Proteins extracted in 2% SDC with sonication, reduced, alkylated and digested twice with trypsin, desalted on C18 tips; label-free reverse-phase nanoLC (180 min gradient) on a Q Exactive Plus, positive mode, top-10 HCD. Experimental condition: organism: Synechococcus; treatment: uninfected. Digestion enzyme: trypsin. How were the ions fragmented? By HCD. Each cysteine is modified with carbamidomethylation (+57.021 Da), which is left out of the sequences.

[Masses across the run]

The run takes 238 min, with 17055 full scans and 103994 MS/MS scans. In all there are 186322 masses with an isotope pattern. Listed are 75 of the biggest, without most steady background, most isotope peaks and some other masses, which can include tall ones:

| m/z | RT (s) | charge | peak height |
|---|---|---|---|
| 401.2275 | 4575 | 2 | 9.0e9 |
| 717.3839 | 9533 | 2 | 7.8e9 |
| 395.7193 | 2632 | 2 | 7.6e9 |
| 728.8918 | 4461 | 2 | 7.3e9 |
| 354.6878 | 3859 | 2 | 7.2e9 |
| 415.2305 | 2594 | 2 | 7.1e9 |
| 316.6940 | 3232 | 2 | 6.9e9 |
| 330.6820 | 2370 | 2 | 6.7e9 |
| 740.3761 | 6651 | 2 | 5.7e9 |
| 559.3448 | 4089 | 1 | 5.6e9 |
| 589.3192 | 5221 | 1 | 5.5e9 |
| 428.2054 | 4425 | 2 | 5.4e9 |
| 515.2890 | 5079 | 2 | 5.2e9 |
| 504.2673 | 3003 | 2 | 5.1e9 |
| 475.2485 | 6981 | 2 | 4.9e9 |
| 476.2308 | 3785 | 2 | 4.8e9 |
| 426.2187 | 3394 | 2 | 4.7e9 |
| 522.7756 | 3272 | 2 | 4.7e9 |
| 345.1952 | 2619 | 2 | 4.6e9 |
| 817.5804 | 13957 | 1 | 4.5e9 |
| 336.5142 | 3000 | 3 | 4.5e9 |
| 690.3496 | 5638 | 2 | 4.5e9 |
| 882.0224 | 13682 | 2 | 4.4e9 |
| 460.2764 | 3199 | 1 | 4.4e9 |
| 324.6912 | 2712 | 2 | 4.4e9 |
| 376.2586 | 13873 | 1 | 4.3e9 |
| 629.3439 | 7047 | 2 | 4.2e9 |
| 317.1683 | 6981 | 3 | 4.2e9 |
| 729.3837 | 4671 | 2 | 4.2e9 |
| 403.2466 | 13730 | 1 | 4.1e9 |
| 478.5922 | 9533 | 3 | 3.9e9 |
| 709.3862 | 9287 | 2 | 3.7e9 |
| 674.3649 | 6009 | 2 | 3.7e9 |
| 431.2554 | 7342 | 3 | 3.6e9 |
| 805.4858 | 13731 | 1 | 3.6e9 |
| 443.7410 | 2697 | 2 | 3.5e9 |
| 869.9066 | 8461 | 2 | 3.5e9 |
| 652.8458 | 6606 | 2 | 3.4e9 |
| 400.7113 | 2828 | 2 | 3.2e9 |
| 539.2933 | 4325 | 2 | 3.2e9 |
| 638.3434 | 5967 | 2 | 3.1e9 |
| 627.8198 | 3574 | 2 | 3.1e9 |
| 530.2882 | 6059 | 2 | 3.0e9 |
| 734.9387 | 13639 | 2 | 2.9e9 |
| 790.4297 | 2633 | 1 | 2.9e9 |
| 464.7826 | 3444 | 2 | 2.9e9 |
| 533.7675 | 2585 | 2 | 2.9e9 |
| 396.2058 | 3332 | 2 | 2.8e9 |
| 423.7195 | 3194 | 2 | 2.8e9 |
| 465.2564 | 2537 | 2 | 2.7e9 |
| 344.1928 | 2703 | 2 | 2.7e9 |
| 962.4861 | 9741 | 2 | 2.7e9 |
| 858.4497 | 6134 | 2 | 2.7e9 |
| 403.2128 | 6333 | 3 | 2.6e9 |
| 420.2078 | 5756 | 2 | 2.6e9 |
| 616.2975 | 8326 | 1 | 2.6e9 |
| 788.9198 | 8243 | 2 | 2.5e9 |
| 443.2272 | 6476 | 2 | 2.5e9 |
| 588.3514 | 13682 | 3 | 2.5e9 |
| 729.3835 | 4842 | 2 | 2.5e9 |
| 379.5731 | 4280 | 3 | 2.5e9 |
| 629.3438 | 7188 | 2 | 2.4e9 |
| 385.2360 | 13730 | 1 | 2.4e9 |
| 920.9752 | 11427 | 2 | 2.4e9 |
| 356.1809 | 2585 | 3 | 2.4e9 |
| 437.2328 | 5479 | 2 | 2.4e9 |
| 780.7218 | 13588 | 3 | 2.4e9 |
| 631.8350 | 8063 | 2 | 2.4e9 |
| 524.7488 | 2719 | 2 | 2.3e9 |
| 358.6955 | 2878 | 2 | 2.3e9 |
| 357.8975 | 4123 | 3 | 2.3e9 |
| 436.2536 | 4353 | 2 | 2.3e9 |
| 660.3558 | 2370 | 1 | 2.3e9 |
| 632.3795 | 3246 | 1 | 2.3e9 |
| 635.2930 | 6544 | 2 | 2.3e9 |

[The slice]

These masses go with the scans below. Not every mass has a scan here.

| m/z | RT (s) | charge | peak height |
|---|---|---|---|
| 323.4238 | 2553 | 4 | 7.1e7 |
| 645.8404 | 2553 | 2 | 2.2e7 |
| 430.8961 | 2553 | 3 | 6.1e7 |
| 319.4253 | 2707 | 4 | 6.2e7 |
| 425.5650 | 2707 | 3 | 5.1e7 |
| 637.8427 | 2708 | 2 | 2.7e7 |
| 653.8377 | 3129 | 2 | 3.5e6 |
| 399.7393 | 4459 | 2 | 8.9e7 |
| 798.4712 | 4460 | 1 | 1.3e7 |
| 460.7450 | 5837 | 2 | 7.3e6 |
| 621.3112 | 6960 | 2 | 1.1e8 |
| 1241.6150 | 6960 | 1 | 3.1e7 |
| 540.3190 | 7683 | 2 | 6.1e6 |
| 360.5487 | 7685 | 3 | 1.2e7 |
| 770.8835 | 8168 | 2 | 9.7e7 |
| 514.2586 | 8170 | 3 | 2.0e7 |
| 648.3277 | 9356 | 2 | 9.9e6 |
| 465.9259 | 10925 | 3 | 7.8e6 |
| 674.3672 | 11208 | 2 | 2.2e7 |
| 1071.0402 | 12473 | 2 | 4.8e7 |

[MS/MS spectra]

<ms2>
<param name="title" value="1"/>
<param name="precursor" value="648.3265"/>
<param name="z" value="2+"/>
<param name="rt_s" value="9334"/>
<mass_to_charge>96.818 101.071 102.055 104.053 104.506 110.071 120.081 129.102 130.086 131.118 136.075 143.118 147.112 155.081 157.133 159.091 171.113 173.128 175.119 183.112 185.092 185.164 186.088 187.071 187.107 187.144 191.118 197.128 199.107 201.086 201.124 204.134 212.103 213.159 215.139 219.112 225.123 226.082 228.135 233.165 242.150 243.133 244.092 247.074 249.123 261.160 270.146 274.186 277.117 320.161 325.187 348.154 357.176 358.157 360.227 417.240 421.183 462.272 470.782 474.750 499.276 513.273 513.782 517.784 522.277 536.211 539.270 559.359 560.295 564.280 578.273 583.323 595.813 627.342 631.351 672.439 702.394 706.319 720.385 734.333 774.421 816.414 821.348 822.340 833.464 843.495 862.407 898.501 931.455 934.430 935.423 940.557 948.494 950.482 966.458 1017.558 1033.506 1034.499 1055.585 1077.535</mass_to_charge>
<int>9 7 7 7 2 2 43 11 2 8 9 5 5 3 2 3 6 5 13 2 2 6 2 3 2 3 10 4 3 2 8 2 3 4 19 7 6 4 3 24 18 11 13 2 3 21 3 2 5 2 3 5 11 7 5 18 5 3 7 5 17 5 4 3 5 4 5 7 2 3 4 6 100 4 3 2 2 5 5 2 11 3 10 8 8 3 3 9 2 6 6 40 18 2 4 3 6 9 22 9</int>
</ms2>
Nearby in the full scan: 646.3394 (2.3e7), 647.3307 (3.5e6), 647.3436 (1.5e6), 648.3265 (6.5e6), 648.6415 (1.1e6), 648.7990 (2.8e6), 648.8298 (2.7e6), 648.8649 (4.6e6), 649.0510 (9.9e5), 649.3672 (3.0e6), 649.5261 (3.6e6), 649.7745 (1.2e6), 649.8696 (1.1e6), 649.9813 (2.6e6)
Annotated peaks: immonium F at 120.081 | y1-H2O at 129.102 | y1-NH3 at 130.086 | y1 at 147.112 | y2-NH3 at 187.107 | y2 at 204.134 | a2 at 233.165 | b2 at 261.160 | b3 at 360.227 | y4 at 421.183 | y5 at 536.211 | b6-H2O at 627.342 | y7 at 706.319 | y8 at 821.348 | y9 at 934.430 | y10 at 1033.506
Suggested sequence: FIVLDGIDGCGK as its M+2 isotope, 85%

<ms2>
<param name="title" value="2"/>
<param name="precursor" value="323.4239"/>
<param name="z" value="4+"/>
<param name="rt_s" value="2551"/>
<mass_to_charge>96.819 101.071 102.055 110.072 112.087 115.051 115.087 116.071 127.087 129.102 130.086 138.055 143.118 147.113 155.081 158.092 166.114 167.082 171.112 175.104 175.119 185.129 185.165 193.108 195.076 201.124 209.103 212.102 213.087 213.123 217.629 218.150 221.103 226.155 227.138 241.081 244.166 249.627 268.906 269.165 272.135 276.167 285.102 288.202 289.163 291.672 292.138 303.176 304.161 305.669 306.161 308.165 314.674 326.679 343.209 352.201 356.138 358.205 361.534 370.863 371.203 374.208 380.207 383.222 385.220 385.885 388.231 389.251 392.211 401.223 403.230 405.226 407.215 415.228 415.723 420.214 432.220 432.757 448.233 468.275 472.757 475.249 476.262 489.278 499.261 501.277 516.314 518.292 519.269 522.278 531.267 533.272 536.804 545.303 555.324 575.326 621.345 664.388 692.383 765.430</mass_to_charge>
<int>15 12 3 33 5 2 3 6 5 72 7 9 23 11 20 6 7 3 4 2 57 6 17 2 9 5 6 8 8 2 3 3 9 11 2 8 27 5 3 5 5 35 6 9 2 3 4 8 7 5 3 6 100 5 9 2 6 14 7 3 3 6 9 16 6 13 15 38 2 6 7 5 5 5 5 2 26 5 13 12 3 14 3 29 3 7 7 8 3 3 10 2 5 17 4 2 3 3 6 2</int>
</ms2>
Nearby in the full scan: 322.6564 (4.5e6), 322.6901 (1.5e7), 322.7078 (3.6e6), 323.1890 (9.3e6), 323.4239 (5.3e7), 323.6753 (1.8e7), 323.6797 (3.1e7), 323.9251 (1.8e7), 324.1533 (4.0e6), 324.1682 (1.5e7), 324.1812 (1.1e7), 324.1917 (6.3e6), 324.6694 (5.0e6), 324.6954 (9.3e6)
Annotated peaks: immonium H at 110.072 | immonium R-NH3 at 112.087 | y1-H2O at 129.102 | y1-NH3 at 130.086 | y1 at 147.113 | b2-CH4SO at 155.081 | y2-H2O at 226.155 | y2-NH3 at 227.138 | y2 at 244.166 | y9++++ at 268.906 | y4++ at 269.165 | b3-CH4SO at 292.138 | b8+++ at 304.161 | y5++ at 326.679 | b3 at 356.138 | y9+++ at 358.205 | y6++ at 383.222 | y10+++ at 407.215 | y7++ at 432.757 | y8++ at 468.275 | y9++ at 536.804 | b6-CH4SO at 575.326 | y6 at 765.430
Suggested sequence: AM[Oxidation]HAVIDRHPK, 99%

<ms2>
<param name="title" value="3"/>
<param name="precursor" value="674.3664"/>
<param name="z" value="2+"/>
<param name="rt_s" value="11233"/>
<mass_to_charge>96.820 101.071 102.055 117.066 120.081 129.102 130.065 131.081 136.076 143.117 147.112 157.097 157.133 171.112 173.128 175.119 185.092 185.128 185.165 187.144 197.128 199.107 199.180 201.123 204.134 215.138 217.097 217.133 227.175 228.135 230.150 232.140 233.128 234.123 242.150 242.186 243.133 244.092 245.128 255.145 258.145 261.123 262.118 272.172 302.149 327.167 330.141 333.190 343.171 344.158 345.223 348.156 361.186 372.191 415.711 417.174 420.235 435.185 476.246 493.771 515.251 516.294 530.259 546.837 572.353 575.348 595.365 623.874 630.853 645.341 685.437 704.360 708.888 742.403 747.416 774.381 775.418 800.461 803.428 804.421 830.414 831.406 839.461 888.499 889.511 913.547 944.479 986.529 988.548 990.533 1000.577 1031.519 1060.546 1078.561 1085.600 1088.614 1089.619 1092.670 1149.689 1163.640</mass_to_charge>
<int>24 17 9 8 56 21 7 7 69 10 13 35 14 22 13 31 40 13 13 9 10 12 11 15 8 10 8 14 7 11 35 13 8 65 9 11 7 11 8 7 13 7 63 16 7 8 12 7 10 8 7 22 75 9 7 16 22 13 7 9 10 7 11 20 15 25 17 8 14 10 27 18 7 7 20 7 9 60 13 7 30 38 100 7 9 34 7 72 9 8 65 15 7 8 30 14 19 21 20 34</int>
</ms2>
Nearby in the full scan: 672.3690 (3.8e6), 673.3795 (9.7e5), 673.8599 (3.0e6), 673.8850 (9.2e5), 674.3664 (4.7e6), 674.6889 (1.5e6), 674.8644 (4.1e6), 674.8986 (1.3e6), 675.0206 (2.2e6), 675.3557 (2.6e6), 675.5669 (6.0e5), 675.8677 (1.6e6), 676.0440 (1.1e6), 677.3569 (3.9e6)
Annotated peaks: immonium Y at 136.076 | a2 at 157.097 | y1 at 175.119 | b2 at 185.092 | y2 at 232.140 | b3-H2O at 330.141 | y3 at 345.223 | b3 at 348.156 | b4-H2O at 417.174 | b4 at 435.185 | b5-H2O at 530.259 | y5 at 572.353 | y11++ at 630.853 | y6 at 685.437 | y7 at 800.461 | y8 at 913.547 | y9 at 1000.577 | y10 at 1163.640
Suggested sequence: SPYSIDLNLLGR, 99%

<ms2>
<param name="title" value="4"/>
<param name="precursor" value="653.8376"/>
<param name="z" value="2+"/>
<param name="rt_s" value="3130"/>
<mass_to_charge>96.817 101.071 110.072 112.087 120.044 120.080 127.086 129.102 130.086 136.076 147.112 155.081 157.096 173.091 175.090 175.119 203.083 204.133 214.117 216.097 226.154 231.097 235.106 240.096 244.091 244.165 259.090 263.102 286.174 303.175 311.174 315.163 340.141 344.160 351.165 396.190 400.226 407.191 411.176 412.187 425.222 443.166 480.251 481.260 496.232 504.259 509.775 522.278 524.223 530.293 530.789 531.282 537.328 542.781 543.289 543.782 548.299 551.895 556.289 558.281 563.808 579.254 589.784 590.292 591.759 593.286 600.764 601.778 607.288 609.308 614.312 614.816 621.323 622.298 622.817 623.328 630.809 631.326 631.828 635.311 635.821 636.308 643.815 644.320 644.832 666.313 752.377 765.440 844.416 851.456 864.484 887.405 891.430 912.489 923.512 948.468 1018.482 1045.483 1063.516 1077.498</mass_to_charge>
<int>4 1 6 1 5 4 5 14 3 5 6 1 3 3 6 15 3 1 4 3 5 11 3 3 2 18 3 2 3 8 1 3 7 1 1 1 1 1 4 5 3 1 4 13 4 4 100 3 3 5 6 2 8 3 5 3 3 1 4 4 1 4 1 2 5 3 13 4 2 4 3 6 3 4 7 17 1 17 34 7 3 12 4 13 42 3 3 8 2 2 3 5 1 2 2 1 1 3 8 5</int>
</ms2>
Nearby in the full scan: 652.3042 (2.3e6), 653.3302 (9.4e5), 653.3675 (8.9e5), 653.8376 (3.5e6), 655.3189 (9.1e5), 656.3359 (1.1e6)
Annotated peaks: no ion series assigned
Suggested sequence: no peptide assigned

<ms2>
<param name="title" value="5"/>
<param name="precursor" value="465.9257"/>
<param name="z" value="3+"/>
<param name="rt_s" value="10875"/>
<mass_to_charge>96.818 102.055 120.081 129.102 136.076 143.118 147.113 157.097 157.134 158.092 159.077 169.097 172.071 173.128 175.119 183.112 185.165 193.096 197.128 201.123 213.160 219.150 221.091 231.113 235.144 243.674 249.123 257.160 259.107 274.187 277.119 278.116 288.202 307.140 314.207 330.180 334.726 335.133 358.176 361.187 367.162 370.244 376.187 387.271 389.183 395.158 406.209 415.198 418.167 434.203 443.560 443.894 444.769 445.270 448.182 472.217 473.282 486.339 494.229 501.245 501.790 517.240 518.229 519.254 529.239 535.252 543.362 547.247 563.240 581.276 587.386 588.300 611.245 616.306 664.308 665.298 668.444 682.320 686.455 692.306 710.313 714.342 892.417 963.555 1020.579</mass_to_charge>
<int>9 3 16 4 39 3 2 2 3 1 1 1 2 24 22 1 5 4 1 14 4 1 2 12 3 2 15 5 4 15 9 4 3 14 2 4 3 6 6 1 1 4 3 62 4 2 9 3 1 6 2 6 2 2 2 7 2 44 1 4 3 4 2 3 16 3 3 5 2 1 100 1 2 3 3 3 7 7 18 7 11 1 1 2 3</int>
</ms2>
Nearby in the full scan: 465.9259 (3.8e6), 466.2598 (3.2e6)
Annotated peaks: a1 at 102.055 | immonium F at 120.081 | int. VG-CO at 129.102 | immonium Y at 136.076 | int. VG at 157.097 | y1-NH3 at 158.092 | int. GGG at 172.071 | int. VT-CO at 173.128 | y1 at 175.119 | int. VT-H2O at 183.112 | int. VL-CO at 185.165 | int. GY-CO at 193.096 | int. VT at 201.123 | int. VL at 213.160 | int. GY at 221.091 | y4++ at 243.674 | a2 at 249.123 | y2-NH3 at 257.160 | b2-H2O at 259.107 | y2 at 274.187 | b2 at 277.119 | int. TVL at 314.207 | y6-H2O++ at 334.726 | int. GGGY at 335.133 | b3-H2O at 358.176 | int. FVGG at 361.187 | y3-NH3 at 370.244 | b3 at 376.187 | y3 at 387.271 | b4-H2O at 415.198 | y8-H2O++ at 444.769 | y8-H2O++ 13C at 445.270 | b5-H2O at 472.217 | y9-H2O++ at 473.282 | y4 at 486.339 | y10-H2O++ at 501.790 | a6 at 519.254 | b6-H2O at 529.239 | b6 at 547.247 | y5 at 587.386 | y6-H2O at 668.444 | a7 at 682.320 | y6 at 686.455 | b7-H2O at 692.306 | b7 at 710.313 | b9-H2O at 892.417 | y9 at 963.555 | y10 at 1020.579
Suggested sequence: EFVGGGYVTVLVR, 99%

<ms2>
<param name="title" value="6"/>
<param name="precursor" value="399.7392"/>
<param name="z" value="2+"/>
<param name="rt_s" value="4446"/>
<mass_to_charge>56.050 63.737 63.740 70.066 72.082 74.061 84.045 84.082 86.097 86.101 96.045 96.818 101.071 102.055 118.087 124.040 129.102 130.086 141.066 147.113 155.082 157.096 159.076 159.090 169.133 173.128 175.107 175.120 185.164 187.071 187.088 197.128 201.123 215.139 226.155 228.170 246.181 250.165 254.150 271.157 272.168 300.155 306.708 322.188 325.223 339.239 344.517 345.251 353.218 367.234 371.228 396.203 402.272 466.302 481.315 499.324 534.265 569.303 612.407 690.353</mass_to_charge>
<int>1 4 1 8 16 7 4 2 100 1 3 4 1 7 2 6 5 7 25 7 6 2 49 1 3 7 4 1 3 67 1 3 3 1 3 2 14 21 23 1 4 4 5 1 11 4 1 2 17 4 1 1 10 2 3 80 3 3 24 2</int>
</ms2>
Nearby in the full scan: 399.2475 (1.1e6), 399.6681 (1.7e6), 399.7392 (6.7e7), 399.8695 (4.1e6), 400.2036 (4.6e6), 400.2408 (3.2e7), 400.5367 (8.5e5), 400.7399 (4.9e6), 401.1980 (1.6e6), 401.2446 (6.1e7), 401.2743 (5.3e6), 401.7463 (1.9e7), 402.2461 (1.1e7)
Annotated peaks: immonium P at 70.066 | immonium V at 72.082 | immonium E-H2O at 84.045 | immonium K-NH3 at 84.082 | immonium L/I at 86.097 | immonium E at 102.055 | y1-H2O at 129.102 | y1-NH3 at 130.086 | y1 at 147.113 | int. PG at 155.082 | int. GV at 157.096 | a2 at 159.076 | b2 at 187.071 | y2-H2O at 228.170 | y2 at 246.181 | y5++ at 250.165 | int. PGV at 254.150 | b3 at 300.155 | y6++ at 306.708 | y3 at 345.251 | int. PGVV at 353.218 | int. LPGV at 367.234 | y7++ at 371.228 | y4 at 402.272 | y5 at 499.324 | y6 at 612.407
Suggested sequence: GELPGVVK, 99%

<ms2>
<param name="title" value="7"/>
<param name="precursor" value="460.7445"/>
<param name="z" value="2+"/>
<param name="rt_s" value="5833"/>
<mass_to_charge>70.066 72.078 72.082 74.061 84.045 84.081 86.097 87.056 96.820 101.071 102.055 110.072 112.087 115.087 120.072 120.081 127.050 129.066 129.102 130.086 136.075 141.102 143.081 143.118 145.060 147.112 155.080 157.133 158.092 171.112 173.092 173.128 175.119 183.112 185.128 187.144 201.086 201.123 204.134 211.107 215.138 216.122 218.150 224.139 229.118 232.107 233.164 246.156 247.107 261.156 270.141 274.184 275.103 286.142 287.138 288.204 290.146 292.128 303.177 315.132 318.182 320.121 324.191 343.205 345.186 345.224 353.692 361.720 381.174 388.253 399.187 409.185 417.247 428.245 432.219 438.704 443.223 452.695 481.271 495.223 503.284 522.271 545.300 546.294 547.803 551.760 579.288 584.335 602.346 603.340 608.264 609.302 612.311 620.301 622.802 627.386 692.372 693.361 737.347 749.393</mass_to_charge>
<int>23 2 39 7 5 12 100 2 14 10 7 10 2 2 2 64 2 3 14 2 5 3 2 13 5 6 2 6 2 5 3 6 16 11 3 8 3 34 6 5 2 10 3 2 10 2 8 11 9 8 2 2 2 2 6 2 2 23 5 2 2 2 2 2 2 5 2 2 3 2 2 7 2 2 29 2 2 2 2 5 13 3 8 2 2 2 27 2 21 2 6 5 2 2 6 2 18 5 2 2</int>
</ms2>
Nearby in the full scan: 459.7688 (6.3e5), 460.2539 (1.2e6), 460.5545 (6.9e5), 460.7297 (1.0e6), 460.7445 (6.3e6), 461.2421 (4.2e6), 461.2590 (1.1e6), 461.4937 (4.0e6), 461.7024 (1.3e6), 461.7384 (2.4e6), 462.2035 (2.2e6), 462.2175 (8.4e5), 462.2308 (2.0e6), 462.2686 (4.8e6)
Annotated peaks: immonium V at 72.082 | immonium E-H2O at 84.045 | immonium L/I at 86.097 | a1 at 102.055 | immonium R-NH3 at 112.087 | immonium F at 120.081 | y1-NH3 at 158.092 | int. EA-CO at 173.092 | y1 at 175.119 | int. EA at 201.086 | a2 at 201.123 | b2-H2O at 211.107 | b2 at 229.118 | y2 at 246.156 | y5++ at 290.146 | int. LFG at 318.182 | b3-H2O at 324.191 | int. VLFG at 417.247 | y4 at 432.219 | b5 at 546.294 | y5 at 579.288 | y6 at 692.372
Suggested sequence: EVLFGEAR, 99%

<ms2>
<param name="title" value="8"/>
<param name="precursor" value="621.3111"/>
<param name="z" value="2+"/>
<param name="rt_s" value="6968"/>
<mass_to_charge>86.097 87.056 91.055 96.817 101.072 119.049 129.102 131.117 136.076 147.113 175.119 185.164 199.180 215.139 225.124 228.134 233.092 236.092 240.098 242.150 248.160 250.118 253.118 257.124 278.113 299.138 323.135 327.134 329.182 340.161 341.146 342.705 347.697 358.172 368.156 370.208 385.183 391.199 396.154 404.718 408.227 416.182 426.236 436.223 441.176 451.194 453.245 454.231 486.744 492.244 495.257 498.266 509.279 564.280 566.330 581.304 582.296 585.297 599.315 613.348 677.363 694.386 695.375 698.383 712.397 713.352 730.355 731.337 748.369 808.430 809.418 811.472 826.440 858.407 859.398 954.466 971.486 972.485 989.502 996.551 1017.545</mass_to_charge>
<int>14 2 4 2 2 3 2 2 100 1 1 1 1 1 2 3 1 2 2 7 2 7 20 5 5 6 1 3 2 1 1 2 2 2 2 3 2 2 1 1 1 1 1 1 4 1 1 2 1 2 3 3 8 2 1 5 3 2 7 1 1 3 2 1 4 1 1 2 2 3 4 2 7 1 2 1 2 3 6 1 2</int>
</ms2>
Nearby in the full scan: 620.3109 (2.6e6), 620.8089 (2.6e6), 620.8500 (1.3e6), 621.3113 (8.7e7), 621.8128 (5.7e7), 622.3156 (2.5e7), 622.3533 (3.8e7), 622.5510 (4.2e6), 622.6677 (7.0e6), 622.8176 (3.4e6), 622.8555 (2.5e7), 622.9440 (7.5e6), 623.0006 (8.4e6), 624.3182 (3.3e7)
Annotated peaks: immonium L/I at 86.097 | immonium N at 87.056 | immonium Q at 101.072 | immonium Y at 136.076 | int. TI at 215.139 | b2-NH3 at 225.124 | int. IN at 228.134 | b2 at 242.150 | int. NY-CO at 250.118 | y2 at 253.118 | int. QQ at 257.124 | int. NY at 278.113 | int. YY-CO at 299.138 | int. YY at 327.134 | int. TIN at 329.182 | int. QQT-H2O at 340.161 | int. QQT at 358.172 | b3 at 370.208 | int. QQQ at 385.183 | int. INY at 391.199 | y3 at 416.182 | int. NYY at 441.176 | int. TINY at 492.244 | b4 at 498.266 | b5-H2O at 581.304 | b5 at 599.315 | b6-H2O at 694.386 | b6-NH3 at 695.375 | b6 at 712.397 | b7-H2O at 808.430 | b7-NH3 at 809.418 | b7 at 826.440 | b8-H2O at 971.486 | b8-NH3 at 972.485 | b8 at 989.502
Suggested sequence: IQQQTINYYA, 99%

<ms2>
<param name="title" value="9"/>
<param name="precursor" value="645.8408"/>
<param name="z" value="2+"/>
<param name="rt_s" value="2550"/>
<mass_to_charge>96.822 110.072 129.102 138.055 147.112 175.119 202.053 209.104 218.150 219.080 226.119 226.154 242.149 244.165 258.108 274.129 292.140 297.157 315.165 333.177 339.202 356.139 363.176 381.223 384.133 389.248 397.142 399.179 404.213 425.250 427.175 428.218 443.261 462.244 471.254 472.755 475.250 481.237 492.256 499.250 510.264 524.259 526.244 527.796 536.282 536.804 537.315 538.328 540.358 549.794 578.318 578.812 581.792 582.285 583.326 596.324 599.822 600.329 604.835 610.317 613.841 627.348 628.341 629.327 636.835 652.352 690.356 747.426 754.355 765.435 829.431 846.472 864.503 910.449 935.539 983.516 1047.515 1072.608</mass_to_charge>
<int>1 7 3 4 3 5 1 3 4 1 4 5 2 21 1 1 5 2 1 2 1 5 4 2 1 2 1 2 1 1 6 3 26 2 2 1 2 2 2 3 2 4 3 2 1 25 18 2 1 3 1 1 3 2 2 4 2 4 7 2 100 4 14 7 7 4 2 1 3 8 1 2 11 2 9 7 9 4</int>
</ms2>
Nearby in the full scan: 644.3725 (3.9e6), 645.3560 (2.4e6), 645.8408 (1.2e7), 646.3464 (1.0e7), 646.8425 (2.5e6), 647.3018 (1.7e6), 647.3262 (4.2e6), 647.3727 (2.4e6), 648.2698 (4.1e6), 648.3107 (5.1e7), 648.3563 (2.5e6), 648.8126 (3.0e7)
The same neutral mass as scan 2, in a different charge state and at about the same time. The peaks in common include scan 2's b3, y1, y2, y6 and y9++.
Annotated peaks: immonium H at 110.072 | y1-H2O at 129.102 | y1 at 147.112 | b2 at 219.080 | y2-H2O at 226.154 | y2 at 244.165 | b3-CH4SO at 292.140 | b3 at 356.139 | b4-CH4SO at 363.176 | y3 at 381.223 | a4 at 399.179 | b4 at 427.175 | b5-CH4SO at 462.244 | b9++ at 524.259 | b5 at 526.244 | y9-H2O++ at 527.796 | y9++ at 536.804 | y10-CH4SO++ at 578.318 | y10++ at 610.317 | prec-CH4SO++ at 613.841 | prec-H2O++ at 636.835 | y5 at 652.352 | b7-CH4SO at 690.356 | y6-H2O at 747.426 | b7 at 754.355 | y6 at 765.435 | y7 at 864.503 | b8 at 910.449 | y8 at 935.539 | b9-CH4SO at 983.516 | b9 at 1047.515 | y9 at 1072.608
Suggested sequence: AM[Oxidation]HAVIDRHPK, 99%

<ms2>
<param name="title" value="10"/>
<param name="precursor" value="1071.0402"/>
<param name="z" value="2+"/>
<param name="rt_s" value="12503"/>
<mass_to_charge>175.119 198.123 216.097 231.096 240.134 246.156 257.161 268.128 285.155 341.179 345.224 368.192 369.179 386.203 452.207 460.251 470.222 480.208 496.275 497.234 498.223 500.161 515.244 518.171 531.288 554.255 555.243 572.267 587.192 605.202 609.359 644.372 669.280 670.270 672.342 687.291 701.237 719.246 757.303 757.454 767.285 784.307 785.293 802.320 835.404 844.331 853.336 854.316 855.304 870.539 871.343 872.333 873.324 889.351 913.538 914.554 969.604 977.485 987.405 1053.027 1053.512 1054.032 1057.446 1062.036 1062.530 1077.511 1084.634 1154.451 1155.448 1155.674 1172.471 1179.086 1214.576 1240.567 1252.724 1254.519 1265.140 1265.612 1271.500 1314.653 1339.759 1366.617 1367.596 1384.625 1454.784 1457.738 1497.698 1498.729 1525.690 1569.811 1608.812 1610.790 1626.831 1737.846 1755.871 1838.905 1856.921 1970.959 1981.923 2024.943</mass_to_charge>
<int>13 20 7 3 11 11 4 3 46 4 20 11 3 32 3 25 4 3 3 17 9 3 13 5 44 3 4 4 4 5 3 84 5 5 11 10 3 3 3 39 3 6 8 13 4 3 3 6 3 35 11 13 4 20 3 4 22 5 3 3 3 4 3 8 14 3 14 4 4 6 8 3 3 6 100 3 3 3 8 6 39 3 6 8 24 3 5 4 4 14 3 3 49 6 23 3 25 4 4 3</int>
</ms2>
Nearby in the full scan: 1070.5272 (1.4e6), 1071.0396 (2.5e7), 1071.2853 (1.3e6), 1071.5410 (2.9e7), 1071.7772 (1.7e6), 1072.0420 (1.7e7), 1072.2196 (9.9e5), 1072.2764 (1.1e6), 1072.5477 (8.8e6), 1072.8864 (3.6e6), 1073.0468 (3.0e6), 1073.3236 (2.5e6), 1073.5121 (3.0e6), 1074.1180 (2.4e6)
Annotated peaks: no ion series assigned
Suggested sequence: not identified

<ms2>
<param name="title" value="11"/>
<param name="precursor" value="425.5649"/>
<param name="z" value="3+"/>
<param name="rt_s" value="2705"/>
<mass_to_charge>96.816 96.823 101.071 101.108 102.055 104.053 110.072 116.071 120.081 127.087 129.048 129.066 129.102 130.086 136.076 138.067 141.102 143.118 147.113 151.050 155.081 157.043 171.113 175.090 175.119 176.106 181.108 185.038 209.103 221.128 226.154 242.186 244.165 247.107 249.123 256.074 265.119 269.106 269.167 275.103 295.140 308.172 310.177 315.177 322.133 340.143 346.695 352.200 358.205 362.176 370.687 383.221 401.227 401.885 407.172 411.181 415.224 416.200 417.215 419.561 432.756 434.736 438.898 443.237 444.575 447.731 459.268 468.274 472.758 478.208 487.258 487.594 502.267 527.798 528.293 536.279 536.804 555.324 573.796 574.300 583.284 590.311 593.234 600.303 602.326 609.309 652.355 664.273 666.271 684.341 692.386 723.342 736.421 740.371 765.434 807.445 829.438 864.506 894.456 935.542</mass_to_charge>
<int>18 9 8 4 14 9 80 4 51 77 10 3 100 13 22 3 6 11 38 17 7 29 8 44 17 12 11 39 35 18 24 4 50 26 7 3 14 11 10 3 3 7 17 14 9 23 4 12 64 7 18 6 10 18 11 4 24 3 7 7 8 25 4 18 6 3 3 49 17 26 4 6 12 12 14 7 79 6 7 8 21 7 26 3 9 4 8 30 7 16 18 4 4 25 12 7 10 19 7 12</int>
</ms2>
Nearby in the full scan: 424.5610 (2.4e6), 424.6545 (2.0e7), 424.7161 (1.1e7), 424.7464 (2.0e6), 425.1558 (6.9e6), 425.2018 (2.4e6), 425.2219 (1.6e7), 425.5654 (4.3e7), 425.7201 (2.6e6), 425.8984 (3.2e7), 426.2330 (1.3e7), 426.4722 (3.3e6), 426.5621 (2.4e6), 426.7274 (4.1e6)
Relative to scan 2, this peptide measures about 15.99 Da lighter. The peaks in common include that scan's y2, y4++, y6, y6++, y7++, y8++, y9++ and y9+++. Shifted by that mass, divided by the ion's charge: scan 2's b3 to 340.143, y10+++ to 401.885.
Annotated peaks: immonium K at 101.108 | immonium M at 104.053 | immonium H at 110.072 | y1-H2O at 129.102 | y1-NH3 at 130.086 | y1 at 147.113 | a2 at 175.090 | y2-H2O at 226.154 | y2 at 244.165 | y4++ at 269.167 | int. HAV at 308.172 | b3-H2O at 322.133 | b3 at 340.143 | y9+++ at 358.205 | y6++ at 383.221 | y10+++ at 401.885 | b4 at 411.181 | prec-H2O+++ at 419.561 | y7++ at 432.756 | b8++ at 447.731 | y8-H2O++ at 459.268 | y8++ at 468.274 | y9-H2O++ at 527.798 | y9-NH3++ at 528.293 | y9++ at 536.804 | y10++ at 602.326 | y5 at 652.355 | y6 at 765.434 | y7 at 864.506 | b8 at 894.456 | y8 at 935.542
Suggested sequence: AMHAVIDRHPK, 99%

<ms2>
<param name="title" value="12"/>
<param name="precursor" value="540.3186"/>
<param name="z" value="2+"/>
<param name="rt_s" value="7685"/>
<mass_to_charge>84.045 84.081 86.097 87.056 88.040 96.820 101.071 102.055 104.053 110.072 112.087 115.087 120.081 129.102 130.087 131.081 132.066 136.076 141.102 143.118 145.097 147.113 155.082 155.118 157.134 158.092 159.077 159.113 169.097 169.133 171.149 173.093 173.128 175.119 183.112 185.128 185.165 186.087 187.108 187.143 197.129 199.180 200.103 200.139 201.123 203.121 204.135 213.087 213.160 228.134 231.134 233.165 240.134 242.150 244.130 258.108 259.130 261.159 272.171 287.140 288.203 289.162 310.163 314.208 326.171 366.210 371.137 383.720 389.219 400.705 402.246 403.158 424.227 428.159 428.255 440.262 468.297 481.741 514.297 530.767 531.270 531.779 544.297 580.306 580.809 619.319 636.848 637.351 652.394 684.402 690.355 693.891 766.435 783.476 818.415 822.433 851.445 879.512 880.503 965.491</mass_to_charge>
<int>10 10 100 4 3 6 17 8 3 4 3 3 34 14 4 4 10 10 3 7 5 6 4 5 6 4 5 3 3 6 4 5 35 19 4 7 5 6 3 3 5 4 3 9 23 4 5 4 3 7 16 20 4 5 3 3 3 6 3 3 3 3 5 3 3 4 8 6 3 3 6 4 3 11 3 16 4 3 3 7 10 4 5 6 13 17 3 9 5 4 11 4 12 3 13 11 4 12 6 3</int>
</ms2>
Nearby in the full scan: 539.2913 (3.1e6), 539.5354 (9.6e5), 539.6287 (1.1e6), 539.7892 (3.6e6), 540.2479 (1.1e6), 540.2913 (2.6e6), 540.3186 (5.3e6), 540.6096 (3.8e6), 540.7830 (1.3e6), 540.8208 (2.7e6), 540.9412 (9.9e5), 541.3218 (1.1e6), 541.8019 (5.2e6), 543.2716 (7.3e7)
Annotated peaks: immonium L/I at 86.097 | immonium N at 87.056 | immonium H at 110.072 | immonium R-NH3 at 112.087 | y1-NH3 at 158.092 | a2 at 173.128 | y1 at 175.119 | b2-H2O at 183.112 | b2 at 201.123 | y2 at 289.162 | b3 at 314.208 | y6++ at 383.720 | y3 at 402.246 | b4 at 428.255 | y7++ at 440.262 | y5 at 652.394 | y6 at 766.435 | y7 at 879.512
Suggested sequence: SILNLHLNR, 99%
Probable co-eluting peptide: FLQAPAFER (2+), giving b2 at 261.159 | b3 at 389.219 | y5 at 619.319 | y6 at 690.355 | y7 at 818.415

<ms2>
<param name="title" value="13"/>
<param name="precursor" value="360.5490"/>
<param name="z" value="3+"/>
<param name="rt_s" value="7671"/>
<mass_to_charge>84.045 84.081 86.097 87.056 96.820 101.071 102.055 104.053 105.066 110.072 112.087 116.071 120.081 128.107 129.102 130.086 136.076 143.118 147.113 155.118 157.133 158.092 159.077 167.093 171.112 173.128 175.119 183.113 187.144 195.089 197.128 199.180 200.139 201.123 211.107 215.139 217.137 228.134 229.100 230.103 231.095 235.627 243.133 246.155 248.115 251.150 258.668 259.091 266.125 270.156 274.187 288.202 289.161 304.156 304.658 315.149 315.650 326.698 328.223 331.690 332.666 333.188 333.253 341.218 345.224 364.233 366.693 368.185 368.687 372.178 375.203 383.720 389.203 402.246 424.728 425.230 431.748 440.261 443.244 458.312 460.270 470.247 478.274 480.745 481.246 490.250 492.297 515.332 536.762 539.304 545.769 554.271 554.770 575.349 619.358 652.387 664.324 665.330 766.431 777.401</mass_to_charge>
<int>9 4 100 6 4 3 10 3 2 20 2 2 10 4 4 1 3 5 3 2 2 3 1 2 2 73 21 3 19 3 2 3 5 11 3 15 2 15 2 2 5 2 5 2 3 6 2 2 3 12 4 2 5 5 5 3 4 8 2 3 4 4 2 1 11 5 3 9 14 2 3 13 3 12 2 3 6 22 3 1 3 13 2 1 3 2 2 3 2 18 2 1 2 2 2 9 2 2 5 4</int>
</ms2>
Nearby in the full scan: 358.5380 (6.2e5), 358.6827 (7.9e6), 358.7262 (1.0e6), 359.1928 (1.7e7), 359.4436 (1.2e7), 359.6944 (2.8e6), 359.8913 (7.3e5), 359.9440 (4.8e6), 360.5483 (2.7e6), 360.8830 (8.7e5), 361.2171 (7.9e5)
The same neutral mass as scan 12, at another charge and at about the same time. Shared peaks include scan 12's b2, y1, y2, y3, y5, y6, y6++ and y7++.
Annotated peaks: immonium L/I at 86.097 | immonium N at 87.056 | immonium H at 110.072 | immonium R-NH3 at 112.087 | y1-NH3 at 158.092 | a2 at 173.128 | y1 at 175.119 | b2-H2O at 183.113 | int. LN-CO at 200.139 | b2 at 201.123 | int. LN at 228.134 | int. LH at 251.150 | y4++ at 270.156 | y2 at 289.161 | y5++ at 326.698 | int. ILN at 341.218 | int. LHL at 364.233 | y6-NH3++ at 375.203 | y6++ at 383.720 | y3 at 402.246 | y7-NH3++ at 431.748 | y7++ at 440.261 | int. LNLH at 478.274 | y4 at 539.304 | y5 at 652.387 | y6 at 766.431
Suggested sequence: SILNLHLNR, 99%
Probable co-eluting peptide: TLLEELAGHHSAR (4+), giving b2 at 215.139 | y2 at 246.155 | b3 at 328.223 | y3 at 333.188 | y4 at 470.247 | y6 at 664.324

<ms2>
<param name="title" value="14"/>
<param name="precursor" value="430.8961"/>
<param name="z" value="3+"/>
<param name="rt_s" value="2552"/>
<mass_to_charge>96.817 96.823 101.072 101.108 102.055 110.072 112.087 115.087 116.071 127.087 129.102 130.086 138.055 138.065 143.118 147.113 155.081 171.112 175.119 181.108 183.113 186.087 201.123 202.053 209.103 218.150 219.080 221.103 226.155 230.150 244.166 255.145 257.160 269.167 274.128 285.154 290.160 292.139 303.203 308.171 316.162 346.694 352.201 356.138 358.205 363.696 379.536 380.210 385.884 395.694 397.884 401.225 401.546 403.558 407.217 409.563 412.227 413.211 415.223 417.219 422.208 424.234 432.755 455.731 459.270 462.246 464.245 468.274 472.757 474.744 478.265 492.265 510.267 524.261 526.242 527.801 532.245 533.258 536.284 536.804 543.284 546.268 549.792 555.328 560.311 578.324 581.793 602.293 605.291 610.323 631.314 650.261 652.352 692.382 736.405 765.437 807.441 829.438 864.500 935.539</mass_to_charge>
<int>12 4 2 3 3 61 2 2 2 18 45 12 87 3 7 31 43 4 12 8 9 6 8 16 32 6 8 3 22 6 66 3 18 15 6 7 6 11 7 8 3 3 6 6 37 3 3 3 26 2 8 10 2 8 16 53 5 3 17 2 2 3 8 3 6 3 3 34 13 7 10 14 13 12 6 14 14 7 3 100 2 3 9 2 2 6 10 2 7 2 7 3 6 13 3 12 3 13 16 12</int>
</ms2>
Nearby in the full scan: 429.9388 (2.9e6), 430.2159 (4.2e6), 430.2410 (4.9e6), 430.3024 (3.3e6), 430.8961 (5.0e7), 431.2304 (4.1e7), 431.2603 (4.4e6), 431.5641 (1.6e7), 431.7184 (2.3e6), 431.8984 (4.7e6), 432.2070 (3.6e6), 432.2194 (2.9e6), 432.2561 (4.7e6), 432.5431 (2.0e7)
The same neutral mass as scan 2, at another charge and at about the same time. Recurring here: that scan's y2, y4++, y6, y7++, y8++, y9++, y9+++ and y10+++.
Annotated peaks: immonium K at 101.108 | immonium H at 110.072 | immonium R-NH3 at 112.087 | y1-H2O at 129.102 | y1-NH3 at 130.086 | y1 at 147.113 | b2-CH4SO at 155.081 | b2 at 219.080 | y2-H2O at 226.155 | y2 at 244.166 | y4++ at 269.167 | b3-CH4SO at 292.139 | int. HAV at 308.171 | b3 at 356.138 | y9+++ at 358.205 | y10+++ at 407.217 | prec-CH4SO+++ at 409.563 | y7++ at 432.755 | b8++ at 455.731 | y8-H2O++ at 459.270 | b5-CH4SO at 462.246 | y8++ at 468.274 | b9++ at 524.261 | b5 at 526.242 | y9-H2O++ at 527.801 | y9++ at 536.804 | y10-CH4SO++ at 578.324 | y10++ at 610.323 | y5 at 652.352 | y6 at 765.437 | y7 at 864.500 | y8 at 935.539
Suggested sequence: AM[Oxidation]HAVIDRHPK, 99%

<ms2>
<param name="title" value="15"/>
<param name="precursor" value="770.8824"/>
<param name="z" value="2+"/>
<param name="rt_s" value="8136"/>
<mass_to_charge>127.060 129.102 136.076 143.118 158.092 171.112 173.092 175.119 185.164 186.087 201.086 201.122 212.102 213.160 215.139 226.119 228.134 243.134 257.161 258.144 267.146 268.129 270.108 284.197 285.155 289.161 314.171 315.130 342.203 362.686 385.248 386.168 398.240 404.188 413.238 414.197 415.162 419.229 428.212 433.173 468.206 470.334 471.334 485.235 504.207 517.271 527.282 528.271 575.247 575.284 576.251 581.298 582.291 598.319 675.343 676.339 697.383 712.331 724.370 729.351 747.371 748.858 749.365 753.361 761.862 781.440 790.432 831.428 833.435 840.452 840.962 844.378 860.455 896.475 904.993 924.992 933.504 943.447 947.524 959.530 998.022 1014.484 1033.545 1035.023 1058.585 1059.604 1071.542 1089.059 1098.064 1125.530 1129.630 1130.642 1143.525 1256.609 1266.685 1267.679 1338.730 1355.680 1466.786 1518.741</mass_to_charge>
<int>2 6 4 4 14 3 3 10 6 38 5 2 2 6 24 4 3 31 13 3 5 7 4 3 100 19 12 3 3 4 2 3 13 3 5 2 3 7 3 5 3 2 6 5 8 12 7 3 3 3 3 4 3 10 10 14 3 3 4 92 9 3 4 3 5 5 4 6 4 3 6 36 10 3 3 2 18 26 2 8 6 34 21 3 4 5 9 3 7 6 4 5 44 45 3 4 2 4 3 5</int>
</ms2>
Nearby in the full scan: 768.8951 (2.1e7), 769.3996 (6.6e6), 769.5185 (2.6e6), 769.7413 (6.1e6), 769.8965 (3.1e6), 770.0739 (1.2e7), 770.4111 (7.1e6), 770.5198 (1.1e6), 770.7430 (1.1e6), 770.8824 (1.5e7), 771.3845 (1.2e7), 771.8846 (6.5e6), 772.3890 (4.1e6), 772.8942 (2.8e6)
Annotated peaks: int. AV-CO at 143.118 | a2 at 158.092 | int. AV at 171.112 | int. EA-CO at 173.092 | y1 at 175.119 | int. VI-CO at 185.164 | b2 at 186.087 | int. EA at 201.086 | int. VI at 213.160 | int. IE-CO at 215.139 | int. IE at 243.134 | a3 at 257.161 | b3-H2O at 267.146 | b3-NH3 at 268.129 | int. AVI at 284.197 | b3 at 285.155 | y2 at 289.161 | int. IEA at 314.171 | int. VIE at 342.203 | b4 at 398.240 | y3 at 404.188 | int. AVIE at 413.238 | y4 at 517.271 | b5 at 527.282 | b6-NH3 at 581.298 | b6 at 598.319 | b7 at 697.383 | y6-NH3 at 712.331 | y6 at 729.351 | y7 at 844.378 | y8 at 943.447 | y9 at 1014.484 | y10 at 1143.525 | y11 at 1256.609 | y12 at 1355.680
Suggested sequence: NAVIEAVDPDLDNR, 99%

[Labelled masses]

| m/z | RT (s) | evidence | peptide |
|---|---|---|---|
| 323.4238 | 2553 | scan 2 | AM[Oxidation]HAVIDRHPK |
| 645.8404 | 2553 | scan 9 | AM[Oxidation]HAVIDRHPK |
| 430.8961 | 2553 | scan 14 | AM[Oxidation]HAVIDRHPK |
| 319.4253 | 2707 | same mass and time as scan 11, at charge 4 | AMHAVIDRHPK |
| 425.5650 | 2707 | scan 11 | AMHAVIDRHPK |
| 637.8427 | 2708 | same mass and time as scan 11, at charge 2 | AMHAVIDRHPK |
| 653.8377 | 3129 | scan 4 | not assigned |
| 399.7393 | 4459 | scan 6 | GELPGVVK |
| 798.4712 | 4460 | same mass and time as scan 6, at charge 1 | GELPGVVK |
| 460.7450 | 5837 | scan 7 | EVLFGEAR |
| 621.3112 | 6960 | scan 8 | IQQQTINYYA |
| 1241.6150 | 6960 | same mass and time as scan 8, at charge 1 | IQQQTINYYA |
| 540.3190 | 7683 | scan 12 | SILNLHLNR |
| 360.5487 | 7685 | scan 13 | SILNLHLNR |
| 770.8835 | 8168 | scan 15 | NAVIEAVDPDLDNR |
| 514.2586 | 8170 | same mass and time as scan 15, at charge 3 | NAVIEAVDPDLDNR |
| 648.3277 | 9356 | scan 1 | FIVLDGIDGCGK as its M+2 isotope |
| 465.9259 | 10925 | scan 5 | EFVGGGYVTVLVR |
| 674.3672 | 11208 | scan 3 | SPYSIDLNLLGR |
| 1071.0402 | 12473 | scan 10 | not assigned |